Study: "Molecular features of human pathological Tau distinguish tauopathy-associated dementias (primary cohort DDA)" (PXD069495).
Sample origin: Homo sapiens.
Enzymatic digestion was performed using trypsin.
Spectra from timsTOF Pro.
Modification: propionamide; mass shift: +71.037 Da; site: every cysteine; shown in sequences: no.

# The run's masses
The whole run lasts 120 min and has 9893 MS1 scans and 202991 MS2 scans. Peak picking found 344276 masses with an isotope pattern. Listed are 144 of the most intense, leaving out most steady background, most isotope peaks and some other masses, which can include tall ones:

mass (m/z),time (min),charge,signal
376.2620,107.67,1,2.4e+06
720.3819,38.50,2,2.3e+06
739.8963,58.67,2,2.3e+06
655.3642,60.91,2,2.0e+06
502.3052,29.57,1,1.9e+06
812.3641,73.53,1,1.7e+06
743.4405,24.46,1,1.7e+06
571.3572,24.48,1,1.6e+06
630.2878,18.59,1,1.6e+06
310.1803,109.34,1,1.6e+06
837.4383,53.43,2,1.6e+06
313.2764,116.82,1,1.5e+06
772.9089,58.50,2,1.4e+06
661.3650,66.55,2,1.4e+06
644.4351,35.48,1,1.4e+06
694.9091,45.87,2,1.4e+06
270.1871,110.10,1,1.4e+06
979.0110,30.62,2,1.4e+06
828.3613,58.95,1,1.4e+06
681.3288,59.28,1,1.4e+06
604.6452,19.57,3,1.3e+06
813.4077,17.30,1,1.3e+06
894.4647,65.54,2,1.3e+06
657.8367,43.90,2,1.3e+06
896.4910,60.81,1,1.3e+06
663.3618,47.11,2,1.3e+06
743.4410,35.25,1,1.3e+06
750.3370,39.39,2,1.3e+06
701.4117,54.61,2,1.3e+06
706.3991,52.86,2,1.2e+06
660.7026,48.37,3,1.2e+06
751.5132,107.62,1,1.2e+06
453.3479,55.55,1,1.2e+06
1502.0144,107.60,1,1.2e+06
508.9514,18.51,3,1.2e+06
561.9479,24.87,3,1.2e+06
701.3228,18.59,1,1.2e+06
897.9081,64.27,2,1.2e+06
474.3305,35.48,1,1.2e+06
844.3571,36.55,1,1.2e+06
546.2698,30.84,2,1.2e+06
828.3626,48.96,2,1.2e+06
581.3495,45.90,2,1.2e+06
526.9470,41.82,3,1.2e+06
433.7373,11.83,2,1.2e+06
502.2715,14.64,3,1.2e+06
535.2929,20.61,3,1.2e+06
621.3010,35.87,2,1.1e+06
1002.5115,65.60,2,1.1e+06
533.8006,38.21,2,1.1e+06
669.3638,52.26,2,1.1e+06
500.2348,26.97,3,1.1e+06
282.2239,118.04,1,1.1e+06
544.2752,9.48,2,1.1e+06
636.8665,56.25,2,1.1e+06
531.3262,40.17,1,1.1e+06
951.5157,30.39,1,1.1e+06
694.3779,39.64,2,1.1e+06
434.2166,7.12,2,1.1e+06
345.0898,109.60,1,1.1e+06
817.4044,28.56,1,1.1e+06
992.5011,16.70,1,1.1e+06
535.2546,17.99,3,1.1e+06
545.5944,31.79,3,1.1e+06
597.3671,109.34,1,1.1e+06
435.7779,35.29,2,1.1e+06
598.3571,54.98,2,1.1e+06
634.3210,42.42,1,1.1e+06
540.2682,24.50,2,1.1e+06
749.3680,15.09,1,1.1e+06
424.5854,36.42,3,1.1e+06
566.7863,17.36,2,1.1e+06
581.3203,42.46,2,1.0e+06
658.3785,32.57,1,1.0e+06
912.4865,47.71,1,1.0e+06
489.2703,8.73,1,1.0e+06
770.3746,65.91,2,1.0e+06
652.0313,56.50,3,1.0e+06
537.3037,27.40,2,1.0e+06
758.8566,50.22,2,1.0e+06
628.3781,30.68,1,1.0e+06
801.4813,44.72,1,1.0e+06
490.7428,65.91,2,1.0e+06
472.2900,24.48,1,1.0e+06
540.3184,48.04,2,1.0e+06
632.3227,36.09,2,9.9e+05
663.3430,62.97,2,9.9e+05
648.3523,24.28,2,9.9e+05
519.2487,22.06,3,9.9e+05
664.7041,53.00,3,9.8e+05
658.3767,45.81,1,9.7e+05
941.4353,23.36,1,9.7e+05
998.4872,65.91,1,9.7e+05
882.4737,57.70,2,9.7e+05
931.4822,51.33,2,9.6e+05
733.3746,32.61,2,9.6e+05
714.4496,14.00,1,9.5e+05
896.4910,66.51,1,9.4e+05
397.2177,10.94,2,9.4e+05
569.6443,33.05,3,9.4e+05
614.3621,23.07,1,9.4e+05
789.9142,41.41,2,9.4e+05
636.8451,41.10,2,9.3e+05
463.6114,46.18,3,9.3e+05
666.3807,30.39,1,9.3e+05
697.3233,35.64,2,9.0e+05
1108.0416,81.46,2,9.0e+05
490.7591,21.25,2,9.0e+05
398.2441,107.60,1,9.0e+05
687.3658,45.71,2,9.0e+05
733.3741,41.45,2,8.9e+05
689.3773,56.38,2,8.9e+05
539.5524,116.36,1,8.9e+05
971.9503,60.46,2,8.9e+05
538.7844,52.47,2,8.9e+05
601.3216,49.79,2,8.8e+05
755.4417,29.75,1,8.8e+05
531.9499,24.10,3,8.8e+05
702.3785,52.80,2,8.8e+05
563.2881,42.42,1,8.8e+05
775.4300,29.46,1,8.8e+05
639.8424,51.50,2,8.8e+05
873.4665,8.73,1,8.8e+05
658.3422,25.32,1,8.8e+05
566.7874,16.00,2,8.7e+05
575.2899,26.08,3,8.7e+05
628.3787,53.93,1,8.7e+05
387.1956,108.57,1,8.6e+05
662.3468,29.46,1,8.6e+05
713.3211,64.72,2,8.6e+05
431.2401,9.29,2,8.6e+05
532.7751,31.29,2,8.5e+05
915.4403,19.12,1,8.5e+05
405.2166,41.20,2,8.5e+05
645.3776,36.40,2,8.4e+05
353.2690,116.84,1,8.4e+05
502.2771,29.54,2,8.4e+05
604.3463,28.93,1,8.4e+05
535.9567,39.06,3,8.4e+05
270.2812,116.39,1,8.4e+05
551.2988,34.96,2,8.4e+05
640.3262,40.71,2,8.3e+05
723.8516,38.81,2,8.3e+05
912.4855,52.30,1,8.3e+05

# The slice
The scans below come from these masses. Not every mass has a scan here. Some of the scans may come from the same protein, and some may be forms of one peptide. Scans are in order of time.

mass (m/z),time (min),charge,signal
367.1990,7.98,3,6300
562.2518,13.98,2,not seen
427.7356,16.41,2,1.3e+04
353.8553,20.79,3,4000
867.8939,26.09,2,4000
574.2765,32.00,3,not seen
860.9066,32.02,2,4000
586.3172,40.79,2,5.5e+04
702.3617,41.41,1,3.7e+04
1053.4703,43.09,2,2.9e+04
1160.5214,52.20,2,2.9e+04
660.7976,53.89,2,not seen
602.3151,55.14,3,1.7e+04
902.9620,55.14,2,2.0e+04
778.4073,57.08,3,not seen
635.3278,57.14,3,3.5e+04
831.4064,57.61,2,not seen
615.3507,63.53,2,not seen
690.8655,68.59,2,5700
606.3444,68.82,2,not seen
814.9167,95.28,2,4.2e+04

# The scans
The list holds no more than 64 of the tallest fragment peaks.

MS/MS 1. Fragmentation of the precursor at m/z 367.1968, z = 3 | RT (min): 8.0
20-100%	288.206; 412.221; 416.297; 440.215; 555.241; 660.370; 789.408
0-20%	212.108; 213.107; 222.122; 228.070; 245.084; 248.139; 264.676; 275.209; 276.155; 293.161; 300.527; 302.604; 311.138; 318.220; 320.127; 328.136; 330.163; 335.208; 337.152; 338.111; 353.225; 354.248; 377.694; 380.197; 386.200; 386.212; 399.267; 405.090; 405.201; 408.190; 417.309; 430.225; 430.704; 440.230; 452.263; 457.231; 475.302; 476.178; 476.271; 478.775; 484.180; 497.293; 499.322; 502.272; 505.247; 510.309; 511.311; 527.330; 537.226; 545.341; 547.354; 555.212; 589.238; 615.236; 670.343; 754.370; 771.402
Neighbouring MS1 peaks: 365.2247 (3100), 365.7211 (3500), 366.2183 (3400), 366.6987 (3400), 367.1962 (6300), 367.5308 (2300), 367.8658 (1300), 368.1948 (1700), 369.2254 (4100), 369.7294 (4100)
What each peak is: y2 at 288.206, y3 at 416.297, y4 at 545.341, y5 at 660.370, y6 at 789.408, b4 at 440.215, b5 at 555.241, y3-NH3 at 399.267, y4-H2O at 527.330, y6-H2O at 771.402, y6-H2O++ at 386.200, b3-H2O at 293.161, b5-H2O at 537.226, a4 at 412.221
Best hit: QT[-18.0106]VEDEKLR (probable)

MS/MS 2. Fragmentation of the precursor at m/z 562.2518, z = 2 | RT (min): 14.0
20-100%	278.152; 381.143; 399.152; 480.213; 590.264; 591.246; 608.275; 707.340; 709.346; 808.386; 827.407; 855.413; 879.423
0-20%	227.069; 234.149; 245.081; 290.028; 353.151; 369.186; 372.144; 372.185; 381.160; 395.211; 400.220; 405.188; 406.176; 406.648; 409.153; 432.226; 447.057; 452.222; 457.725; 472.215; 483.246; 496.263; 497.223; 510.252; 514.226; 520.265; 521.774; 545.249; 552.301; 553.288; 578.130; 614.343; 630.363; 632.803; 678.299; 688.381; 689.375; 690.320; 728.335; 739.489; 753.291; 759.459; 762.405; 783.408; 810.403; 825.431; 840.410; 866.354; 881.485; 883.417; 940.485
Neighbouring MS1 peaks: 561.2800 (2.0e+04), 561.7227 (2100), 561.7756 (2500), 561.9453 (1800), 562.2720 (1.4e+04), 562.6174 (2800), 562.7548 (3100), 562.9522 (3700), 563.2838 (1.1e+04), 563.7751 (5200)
What each peak is: y2 at 278.152, y4 at 480.213, y5 at 608.275, y6 at 707.340, y7 at 808.386, y8 at 879.423, b2 at 245.081, y5-H2O at 590.264, y5-NH3 at 591.246, y6-NH3 at 690.320, b2-H2O at 227.069, b4-H2O at 399.152, int(ATVQ) at 400.220
Best hit: EDATVQSDMK (confident)

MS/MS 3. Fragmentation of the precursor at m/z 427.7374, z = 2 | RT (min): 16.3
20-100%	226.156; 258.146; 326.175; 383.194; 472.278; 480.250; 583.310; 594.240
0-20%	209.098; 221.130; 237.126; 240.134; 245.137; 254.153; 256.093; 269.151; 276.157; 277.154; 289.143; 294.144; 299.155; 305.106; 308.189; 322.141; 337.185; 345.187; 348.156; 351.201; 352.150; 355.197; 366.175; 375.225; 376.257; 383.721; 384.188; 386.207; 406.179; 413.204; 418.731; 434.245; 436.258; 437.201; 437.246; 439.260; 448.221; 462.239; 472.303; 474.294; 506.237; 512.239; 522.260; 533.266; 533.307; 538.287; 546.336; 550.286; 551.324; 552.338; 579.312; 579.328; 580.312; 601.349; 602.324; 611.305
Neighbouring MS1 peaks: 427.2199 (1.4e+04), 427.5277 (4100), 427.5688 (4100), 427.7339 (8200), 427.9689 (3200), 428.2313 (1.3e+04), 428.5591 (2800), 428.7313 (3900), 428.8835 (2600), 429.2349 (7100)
What each peak is: y2 at 276.157, y3 at 375.225, y4 at 472.278, y5 at 583.310, b4 at 383.194, b5 at 480.250, b6 at 579.312, y2-H2O at 258.146, b3-H2O at 254.153, b5-H2O at 462.239, a4 at 355.197, a6 at 551.324, parent-H2O++ at 418.731
Best hit: GTLE[-18.0106]PVEK (possible); else GT[-18.0106]LEPVEK (unlikely)
Localization is not certain.

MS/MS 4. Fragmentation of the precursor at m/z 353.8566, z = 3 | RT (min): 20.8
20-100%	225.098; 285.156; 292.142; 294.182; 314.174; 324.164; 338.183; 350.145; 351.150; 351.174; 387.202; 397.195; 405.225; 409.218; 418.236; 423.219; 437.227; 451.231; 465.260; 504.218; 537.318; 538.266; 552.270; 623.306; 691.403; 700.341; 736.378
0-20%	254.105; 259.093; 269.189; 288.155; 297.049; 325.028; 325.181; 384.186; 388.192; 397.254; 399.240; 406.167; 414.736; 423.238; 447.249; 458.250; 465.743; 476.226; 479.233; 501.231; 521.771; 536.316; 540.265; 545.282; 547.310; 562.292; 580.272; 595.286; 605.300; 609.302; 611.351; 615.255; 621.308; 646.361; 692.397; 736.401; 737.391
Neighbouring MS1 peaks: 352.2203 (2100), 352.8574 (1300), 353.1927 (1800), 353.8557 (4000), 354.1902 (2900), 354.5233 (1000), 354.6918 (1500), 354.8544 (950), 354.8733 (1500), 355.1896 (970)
What each peak is: y2 at 294.182, y3 at 423.219, y4 at 552.270, y5 at 623.306, y6 at 736.378, y7++ at 437.227, b3 at 324.164, y5-H2O at 605.300, int(SHL) at 338.183, int(SHLA) at 409.218, int(HLAE) at 451.231
Best hit: VSHLAEEFK (confident)

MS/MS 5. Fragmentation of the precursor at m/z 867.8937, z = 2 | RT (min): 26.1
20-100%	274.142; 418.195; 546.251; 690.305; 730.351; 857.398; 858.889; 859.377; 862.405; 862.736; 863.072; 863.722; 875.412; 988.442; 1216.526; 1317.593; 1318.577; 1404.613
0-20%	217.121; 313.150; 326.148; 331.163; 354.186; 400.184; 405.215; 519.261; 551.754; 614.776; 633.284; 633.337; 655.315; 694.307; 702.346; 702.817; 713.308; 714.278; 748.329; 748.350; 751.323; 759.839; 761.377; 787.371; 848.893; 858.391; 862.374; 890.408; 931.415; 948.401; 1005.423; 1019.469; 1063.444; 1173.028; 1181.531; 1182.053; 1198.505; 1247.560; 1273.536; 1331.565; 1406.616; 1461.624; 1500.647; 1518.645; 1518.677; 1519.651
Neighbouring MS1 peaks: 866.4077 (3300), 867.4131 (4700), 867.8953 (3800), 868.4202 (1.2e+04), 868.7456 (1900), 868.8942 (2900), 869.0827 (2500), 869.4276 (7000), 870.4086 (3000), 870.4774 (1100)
What each peak is: y2 at 217.121, y3 at 274.142, y4 at 331.163, y5 at 418.195, y7 at 546.251, y8 at 633.284, y9 at 690.305, y13 at 948.401, y14 at 1005.423, y17 at 1216.526, y18 at 1273.536, b3 at 405.215, b5 at 519.261, b8 at 730.351, b9 at 787.371, b11 at 931.415, b12 at 988.442, b17 at 1317.593, b18 at 1404.613, b19 at 1461.624, b20 at 1518.645, y4-H2O at 313.150, y5-H2O at 400.184, y17-H2O at 1198.505, b7-H2O at 655.315, b20-H2O at 1500.647, parent-H2O++ at 858.889, parent-NH3++ at 859.377, b20 13C at 1519.651
Best hit: LYQGGPGGGSGGGGSGASGGPT (confident)

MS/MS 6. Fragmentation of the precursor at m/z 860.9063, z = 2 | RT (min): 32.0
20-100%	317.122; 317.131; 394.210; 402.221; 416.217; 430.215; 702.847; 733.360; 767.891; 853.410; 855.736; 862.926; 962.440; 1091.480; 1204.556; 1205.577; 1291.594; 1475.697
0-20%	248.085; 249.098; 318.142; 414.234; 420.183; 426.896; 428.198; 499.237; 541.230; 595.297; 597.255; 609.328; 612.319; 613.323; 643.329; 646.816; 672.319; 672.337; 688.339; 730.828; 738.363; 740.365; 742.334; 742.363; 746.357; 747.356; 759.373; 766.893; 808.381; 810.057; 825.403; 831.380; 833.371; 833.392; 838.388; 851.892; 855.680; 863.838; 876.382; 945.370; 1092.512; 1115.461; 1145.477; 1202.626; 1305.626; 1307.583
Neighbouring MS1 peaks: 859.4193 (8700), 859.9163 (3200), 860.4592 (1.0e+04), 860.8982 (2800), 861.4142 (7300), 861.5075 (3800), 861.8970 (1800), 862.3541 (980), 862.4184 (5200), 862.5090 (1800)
What each peak is: y4 at 416.217, y6 at 746.357, y7 at 833.392, y8 at 962.440, y9 at 1091.480, y10 at 1204.556, y11 at 1291.594, y12++ at 702.847, y13 at 1475.697, y13++ at 738.363, b3 at 317.131, b4 at 430.215, b7 at 759.373, b5-H2O at 499.237, b6-H2O at 612.319, a4 at 402.221, parent-H2O++ at 851.892
Best hit: ACALSIEESCRPGDK (confident)

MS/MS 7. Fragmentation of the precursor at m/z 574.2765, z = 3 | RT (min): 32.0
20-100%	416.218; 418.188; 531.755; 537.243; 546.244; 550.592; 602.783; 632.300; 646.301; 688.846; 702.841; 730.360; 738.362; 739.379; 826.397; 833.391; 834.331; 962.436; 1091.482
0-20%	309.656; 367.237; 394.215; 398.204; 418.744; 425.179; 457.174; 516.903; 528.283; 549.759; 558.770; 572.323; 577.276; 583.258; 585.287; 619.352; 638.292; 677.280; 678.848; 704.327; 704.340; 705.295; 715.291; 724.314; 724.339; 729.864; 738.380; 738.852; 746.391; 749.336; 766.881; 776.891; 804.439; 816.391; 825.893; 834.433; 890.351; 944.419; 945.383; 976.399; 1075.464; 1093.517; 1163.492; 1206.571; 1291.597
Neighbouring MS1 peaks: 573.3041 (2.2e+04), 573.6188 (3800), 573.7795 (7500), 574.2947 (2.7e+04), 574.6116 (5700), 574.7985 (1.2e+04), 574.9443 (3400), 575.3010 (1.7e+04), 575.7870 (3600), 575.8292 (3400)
Same neutral mass as scan 6, in a different charge state and at about the same time. The peaks in common include scan 6's y4, y7, y8, y9, y11, y12++ and y13++.
What each peak is: y4 at 416.218, y5 at 572.323, y7 at 833.391, y8 at 962.436, y9 at 1091.482, y9++ at 546.244, y10++ at 602.783, y11 at 1291.597, y11++ at 646.301, y12++ at 702.841, y13++ at 738.362, y14+++ at 550.592, y4-H2O at 398.204, y8-H2O at 944.419, y9-H2O++ at 537.243, y14-H2O++ at 816.391, int(SCR) at 418.188
Best hit: ACALSIEESCRPGDK (confident)

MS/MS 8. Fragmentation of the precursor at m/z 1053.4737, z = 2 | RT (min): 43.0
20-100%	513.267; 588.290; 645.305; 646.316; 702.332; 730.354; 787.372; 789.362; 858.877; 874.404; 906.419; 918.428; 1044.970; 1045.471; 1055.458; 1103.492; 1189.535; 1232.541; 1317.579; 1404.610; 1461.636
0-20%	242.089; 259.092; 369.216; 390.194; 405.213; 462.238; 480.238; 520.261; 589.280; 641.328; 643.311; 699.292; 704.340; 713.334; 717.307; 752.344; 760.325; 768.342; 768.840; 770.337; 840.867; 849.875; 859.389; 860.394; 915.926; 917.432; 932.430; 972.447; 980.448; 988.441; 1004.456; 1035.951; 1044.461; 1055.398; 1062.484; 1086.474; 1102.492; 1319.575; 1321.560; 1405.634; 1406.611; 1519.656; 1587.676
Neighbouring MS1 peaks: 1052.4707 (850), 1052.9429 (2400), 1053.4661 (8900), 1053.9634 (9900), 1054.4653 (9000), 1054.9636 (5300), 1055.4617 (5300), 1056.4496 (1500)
Compared with scan 5, this peptide measures about 371.16 Da heavier. Shared peaks include that scan's b3, b8, b9, b12, b17, b18 and b19. Moved by the same mass: that scan's y2 to 588.290 (y5 here), y3 to 645.305 (y6 here), y4 to 702.332 (y7 here), y5 to 789.362 (y8 here), y7 to 917.432 (y10 here).
What each peak is: y3 at 390.194, y5 at 588.290, y6 at 645.305, y7 at 702.332, y8 at 789.362, y9 at 860.394, y10 at 917.432, y11 at 1004.456, y15 at 1232.541, y16 at 1319.575, y20 at 1587.676, b3 at 405.213, b4 at 462.238, b8 at 730.354, b9 at 787.372, b10 at 874.404, b12 at 988.441, b13 at 1045.471, b14 at 1102.492, b15 at 1189.535, b17 at 1317.579, b18 at 1404.610, b19 at 1461.636, y2-H2O at 259.092, b8-NH3 at 713.334, b9-NH3 at 770.337, parent-H2O++ at 1044.461, parent-NH3++ at 1044.970, int(GPTI) at 369.216
Best hit: LYQGGPGGGSGGGGSGASGGPTIEE (confident)

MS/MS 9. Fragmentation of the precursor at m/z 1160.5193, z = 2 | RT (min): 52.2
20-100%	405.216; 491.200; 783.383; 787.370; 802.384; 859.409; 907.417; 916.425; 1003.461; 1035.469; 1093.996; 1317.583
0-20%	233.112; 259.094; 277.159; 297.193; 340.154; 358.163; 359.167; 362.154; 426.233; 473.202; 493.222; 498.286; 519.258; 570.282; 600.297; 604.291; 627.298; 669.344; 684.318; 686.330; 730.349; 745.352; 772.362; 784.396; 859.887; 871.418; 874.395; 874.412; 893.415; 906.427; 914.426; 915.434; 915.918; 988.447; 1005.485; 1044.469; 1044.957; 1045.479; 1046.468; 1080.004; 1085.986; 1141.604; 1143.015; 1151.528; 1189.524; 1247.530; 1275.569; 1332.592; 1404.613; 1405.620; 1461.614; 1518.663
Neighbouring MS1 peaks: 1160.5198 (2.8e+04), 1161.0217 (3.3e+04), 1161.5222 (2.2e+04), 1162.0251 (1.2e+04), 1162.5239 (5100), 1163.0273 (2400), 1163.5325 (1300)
Against scan 8, the neutral mass is about 214.09 Da heavier. Shared peaks include that scan's b9, b10, b12, b13, b15, b17, b18 and b19. Moved by the same mass: scan 8's y3 to 604.291 (y5 here), y5 to 802.384 (y7 here), y6 to 859.409 (y8 here), y7 to 916.425 (y9 here), y8 to 1003.461 (y10 here).
What each peak is: y2 at 233.112, y3 at 362.154, y4 at 491.200, y5 at 604.291, y7 at 802.384, y8 at 859.409, y9 at 916.425, y10 at 1003.461, y14 at 1275.569, y15 at 1332.592, b2 at 277.159, b3 at 405.216, b5 at 519.258, b8 at 730.349, b9 at 787.370, b10 at 874.412, b12 at 988.447, b13 at 1045.479, b15 at 1189.524, b17 at 1317.583, b18 at 1404.613, b19 at 1461.614, b20 at 1518.663, parent-H2O++ at 1151.528, int(EE) at 259.094, int(EEV) at 358.163, int(PTIEEV) at 669.344, b18 13C at 1405.620
Best hit: LYQGGPGGGSGGGGSGASGGPTIEEVD (confident)

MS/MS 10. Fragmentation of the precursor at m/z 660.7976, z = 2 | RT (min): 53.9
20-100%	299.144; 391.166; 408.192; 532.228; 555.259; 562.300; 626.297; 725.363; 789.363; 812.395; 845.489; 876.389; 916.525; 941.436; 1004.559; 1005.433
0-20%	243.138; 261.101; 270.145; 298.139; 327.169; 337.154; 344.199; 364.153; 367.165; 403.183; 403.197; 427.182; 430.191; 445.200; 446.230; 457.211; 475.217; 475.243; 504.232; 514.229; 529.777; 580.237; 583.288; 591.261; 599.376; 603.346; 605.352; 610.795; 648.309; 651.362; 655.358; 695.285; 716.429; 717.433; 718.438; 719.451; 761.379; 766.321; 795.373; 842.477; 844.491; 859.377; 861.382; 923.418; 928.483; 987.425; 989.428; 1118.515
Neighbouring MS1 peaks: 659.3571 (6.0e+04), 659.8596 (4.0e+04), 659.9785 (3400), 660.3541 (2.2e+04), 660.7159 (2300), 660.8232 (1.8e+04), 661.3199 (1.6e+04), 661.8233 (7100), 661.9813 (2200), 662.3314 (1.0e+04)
What each peak is: no ion series assigned
Best hit: no reliable match

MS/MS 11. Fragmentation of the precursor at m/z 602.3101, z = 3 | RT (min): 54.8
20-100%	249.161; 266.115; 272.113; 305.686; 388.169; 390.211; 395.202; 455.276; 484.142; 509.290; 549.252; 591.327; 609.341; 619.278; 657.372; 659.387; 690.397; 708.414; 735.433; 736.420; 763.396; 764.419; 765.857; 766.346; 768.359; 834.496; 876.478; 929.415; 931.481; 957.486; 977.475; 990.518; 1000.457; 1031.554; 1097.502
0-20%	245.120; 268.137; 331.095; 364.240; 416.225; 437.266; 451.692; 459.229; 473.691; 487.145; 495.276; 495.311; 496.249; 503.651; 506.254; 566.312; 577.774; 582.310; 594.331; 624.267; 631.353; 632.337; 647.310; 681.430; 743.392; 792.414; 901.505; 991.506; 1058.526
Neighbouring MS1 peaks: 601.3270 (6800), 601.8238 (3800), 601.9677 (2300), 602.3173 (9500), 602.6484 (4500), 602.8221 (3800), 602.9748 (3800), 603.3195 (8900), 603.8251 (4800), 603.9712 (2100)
What each peak is: y3 at 390.211, y5 at 619.278, y6 at 766.346, y7 at 929.415, y8 at 1000.457, y9 at 1097.502, y9++ at 549.252, b4 at 395.202, b6 at 609.341, b7 at 708.414, b9 at 876.478, b6-H2O at 591.327, b7-H2O at 690.397, a3 at 268.137
Best hit: HSAVITVPAYFNDSQR (confident)

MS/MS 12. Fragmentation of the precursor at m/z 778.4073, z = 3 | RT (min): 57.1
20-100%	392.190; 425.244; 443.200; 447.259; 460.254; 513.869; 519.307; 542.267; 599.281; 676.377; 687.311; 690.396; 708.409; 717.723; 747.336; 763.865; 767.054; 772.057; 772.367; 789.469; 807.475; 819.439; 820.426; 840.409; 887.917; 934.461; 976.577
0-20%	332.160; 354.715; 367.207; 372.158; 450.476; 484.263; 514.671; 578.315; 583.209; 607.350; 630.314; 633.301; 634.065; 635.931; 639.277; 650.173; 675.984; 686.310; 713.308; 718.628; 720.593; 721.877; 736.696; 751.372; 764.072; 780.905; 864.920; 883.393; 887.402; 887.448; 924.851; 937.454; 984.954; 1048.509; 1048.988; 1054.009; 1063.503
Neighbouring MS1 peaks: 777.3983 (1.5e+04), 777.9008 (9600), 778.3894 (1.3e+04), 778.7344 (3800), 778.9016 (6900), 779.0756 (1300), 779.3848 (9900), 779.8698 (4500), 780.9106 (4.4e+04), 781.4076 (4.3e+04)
What each peak is: y4 at 447.259, y7 at 819.439, y8 at 934.461, y9 at 1048.509, y13++ at 763.865, b6 at 607.350, b7 at 708.409, b8 at 807.475, b7-H2O at 690.396, b8-H2O at 789.469, int(PAY) at 332.160
Best hit: VHSAVITVPAYFNDSQR[+0.9840]QATK (unlikely)

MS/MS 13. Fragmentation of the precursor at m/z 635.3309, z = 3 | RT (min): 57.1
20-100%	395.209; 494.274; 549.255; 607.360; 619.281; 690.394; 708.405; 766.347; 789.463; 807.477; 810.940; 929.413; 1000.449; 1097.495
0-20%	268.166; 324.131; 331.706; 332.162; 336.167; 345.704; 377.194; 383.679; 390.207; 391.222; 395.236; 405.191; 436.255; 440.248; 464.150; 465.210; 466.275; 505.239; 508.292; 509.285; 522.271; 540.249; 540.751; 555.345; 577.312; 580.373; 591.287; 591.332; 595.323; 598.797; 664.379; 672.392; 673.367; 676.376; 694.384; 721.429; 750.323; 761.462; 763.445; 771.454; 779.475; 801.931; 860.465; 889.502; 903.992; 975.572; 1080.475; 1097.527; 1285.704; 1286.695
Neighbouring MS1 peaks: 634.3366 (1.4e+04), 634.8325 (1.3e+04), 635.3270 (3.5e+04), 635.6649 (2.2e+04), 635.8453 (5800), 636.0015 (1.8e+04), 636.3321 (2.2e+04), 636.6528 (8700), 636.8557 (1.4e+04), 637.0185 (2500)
Against scan 11, the neutral mass is about 99.06 Da heavier. The peaks in common include scan 11's y3, y5, y6, y7, y8, y9 and y9++. Shifted by that mass: that scan's b4 to 494.274 (b5 here), b6 to 708.405 (b7 here), b7 to 807.477 (b8 here).
What each peak is: y3 at 390.207, y4 at 505.239, y5 at 619.281, y6 at 766.347, y6++ at 383.679, y7 at 929.413, y7++ at 465.210, y8 at 1000.449, y9 at 1097.495, y9++ at 549.255, y10++ at 598.797, b4 at 395.209, b5 at 494.274, b6 at 607.360, b7 at 708.405, b8 at 807.477, b10 at 975.572, b12 at 1285.704, y9-NH3 at 1080.475, y9-H2O++ at 540.249, b4-H2O at 377.194, b7-H2O at 690.394, b7-H2O++ at 345.704, b8-H2O at 789.463, b8-H2O++ at 395.236, a8 at 779.475, int(VPA) at 268.166, int(PAY) at 332.162, y9-H2O++ 13C at 540.751
Best hit: VHSAVITVPAYFNDSQR (confident)

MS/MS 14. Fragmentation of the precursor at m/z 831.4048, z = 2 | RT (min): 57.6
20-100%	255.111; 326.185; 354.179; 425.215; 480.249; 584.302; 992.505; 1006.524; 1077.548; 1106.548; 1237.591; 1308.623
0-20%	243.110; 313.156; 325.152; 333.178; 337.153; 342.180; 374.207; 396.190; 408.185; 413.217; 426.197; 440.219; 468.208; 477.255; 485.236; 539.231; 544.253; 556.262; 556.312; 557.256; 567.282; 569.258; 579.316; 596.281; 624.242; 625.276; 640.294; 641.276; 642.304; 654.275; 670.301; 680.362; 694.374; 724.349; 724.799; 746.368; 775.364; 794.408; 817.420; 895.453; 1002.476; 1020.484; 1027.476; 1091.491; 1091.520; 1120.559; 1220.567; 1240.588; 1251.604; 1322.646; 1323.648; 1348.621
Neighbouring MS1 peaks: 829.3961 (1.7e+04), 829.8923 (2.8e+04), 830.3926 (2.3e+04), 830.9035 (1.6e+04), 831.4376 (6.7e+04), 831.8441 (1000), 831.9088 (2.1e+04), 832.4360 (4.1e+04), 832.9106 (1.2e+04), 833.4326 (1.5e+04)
What each peak is: y3 at 333.178, y4 at 480.249, y6 at 694.374, b2 at 243.110, b3 at 342.180, b4 at 413.217, b5 at 544.253, b3-NH3 at 325.152, b4-NH3 at 396.190, b6-H2O at 640.294, b6-NH3 at 641.276
Best hit: NQVAMNP[+15.9949]T[-18.0106]NTIFDAK (unlikely)

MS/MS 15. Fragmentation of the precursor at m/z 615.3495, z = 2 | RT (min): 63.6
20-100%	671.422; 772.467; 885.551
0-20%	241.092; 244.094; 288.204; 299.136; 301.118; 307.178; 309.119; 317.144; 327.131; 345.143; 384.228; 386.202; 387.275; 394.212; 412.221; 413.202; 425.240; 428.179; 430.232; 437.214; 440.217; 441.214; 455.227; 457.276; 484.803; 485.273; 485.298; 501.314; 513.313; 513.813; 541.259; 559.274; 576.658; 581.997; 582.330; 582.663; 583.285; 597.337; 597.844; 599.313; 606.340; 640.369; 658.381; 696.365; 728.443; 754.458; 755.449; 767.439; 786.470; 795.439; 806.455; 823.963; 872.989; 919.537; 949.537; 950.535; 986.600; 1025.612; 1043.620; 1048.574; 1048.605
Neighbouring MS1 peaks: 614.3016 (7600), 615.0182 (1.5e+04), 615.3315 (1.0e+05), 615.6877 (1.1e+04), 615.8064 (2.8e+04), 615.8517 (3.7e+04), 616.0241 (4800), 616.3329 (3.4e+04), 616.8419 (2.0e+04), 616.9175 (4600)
What each peak is: y2 at 288.204, y3 at 387.275, y4 at 501.314, y6 at 671.422, y7 at 772.467, y8 at 885.551, y9 at 986.600, y10 at 1043.620, b3 at 244.094, b4 at 345.143, b6 at 559.274, y7-H2O at 754.458, y7-NH3 at 755.449, y9-H2O++ at 484.803, y9-NH3++ at 485.298, y10-H2O at 1025.612, y10-H2O++ at 513.313, b4-H2O at 327.131, b5-H2O at 440.217, b6-H2O at 541.259, a4 at 317.144, parent-H2O++ at 606.340, int(GLNV) at 384.228, int(TGLN) at 386.202, y10-H2O++ 13C at 513.813
Best hit: DAGTITGLNVLR (confident)

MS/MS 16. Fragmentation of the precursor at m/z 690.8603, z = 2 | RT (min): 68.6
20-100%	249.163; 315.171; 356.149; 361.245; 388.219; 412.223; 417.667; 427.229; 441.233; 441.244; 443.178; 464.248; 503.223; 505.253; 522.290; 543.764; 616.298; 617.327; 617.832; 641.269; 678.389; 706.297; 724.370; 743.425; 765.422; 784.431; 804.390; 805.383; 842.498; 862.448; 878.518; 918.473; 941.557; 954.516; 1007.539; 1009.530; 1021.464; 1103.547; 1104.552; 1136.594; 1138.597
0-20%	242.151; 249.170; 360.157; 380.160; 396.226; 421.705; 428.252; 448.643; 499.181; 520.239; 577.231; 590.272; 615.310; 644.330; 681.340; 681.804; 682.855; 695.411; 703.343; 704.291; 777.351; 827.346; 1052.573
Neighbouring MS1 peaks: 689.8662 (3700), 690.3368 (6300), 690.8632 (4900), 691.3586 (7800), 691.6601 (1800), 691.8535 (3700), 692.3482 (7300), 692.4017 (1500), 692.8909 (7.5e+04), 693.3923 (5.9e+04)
What each peak is: y3 at 361.245, y6 at 678.389, y7 at 765.422, y8 at 878.518, y9 at 1007.539, y10 at 1136.594, y11++ at 617.327, b4 at 503.223, b5 at 616.298, b6 at 703.343, y11++ 13C at 617.832
Best hit: FPEEISSMVLTK (confident)

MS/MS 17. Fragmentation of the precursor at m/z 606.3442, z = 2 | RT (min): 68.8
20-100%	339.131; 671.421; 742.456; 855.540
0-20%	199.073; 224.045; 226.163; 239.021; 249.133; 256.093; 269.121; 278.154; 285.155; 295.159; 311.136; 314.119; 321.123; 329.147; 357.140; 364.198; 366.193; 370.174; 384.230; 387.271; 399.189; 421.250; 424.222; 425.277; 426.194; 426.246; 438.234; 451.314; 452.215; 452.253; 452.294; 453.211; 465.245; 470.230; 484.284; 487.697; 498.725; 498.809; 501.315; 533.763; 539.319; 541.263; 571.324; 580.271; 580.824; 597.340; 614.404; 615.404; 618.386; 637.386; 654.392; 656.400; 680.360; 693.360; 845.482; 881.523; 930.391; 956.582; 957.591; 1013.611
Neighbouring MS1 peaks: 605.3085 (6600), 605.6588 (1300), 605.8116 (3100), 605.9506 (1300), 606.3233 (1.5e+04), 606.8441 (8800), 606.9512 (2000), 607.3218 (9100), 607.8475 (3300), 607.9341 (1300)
What each peak is: y3 at 387.271, y4 at 501.315, y5 at 614.404, y6 at 671.421, b6 at 541.263, y4-NH3 at 484.284, y6-NH3 at 654.392, b7-H2O at 580.271, b8-H2O at 693.360, parent-H2O++ at 597.340, int(GLN) at 285.155
Best hit: DAGTIT[-18.0106]GLNVLR (unlikely); else DAGT[-18.0106]ITGLNVLR (unlikely); else D[-18.0106]AGTITGLNVLR (unlikely)
Localization is not certain.

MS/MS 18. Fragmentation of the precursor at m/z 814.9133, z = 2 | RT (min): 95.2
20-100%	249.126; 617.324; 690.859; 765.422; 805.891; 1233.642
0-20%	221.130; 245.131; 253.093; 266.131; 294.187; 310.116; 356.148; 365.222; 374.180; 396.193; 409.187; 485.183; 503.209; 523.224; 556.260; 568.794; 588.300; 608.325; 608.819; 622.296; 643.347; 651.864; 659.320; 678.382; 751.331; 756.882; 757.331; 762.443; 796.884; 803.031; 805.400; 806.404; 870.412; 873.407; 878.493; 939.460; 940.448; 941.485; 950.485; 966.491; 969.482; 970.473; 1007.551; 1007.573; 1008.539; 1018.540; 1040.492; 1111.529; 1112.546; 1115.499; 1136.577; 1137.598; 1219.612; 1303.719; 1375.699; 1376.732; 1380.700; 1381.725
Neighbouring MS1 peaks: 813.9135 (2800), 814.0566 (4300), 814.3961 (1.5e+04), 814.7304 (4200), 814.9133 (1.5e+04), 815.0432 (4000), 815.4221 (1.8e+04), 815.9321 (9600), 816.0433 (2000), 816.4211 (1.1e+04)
Compared with scan 16, this peptide measures about 248.11 Da heavier. Recurring here: scan 16's y6, y7, y9, y10 and y11++. Moved by the same mass: that scan's b4 to 751.331 (b6 here).
What each peak is: y6 at 678.382, y7 at 765.422, y8 at 878.493, y9 at 1007.551, y10 at 1136.577, y10++ at 568.794, y11 at 1233.642, y11++ at 617.324, y12 at 1380.700, y12++ at 690.859, b2 at 249.126, b3 at 396.193, b5 at 622.296, b6 at 751.331, y11-H2O++ at 608.325, y11-NH3++ at 608.819, a2 at 221.130, parent-NH3++ at 806.404, int(FP) at 245.131, int(PEE) at 356.148, int(PEEIS) at 556.260
Best hit: TFFPEEISSMVLTK (confident)

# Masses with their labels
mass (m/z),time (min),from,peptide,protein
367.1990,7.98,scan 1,QT[-18.0106]VEDEKLR,HSPA2
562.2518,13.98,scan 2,EDATVQSDMK,HSPA2
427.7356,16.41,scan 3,GTLE[-18.0106]PVEK (site uncertain),HSPA2 (or a close relative)
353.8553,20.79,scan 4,VSHLAEEFK,HSPA2
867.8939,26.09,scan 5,LYQGGPGGGSGGGGSGASGGPT,HSPA2
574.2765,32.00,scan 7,ACALSIEESCRPGDK,SDHA
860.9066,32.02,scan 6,ACALSIEESCRPGDK,SDHA
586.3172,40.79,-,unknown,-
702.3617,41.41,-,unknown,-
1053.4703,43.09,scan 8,LYQGGPGGGSGGGGSGASGGPTIEE,HSPA2
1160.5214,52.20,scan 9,LYQGGPGGGSGGGGSGASGGPTIEEVD,HSPA2
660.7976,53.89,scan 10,unknown,-
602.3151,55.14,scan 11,HSAVITVPAYFNDSQR,HSPA2
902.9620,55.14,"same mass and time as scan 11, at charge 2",HSAVITVPAYFNDSQR,HSPA2
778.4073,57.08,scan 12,VHSAVITVPAYFNDSQR[+0.9840]QATK (only a guess),"HSPA2, if the peptide is right"
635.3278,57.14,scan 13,VHSAVITVPAYFNDSQR,HSPA2
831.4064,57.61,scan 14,NQVAMNP[+15.9949]T[-18.0106]NTIFDAK (only a guess),"HSPA2, if the peptide is right"
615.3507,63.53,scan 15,DAGTITGLNVLR,HSPA2
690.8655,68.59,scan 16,FPEEISSMVLTK,HSPA2
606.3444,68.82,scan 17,DAGTIT[-18.0106]GLNVLR (only a guess),"HSPA2, if the peptide is right"
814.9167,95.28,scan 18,TFFPEEISSMVLTK,HSPA2

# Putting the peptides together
- Scans 1, 2, 3, 4, 5, 8, 9, 11, 13, 15, 16 and 18: 12 peptides of Heat shock-related 70 kDa protein 2 (HSPA2, P54652). These scans cover residues 80-89, 114-127, 140-156, 161-172, 241-249, 315-322, 554-562 and 613-639 of its 639 residues. 1 of the peptides could also come from a close relative. Scans 12, 14 and 17 may belong here too.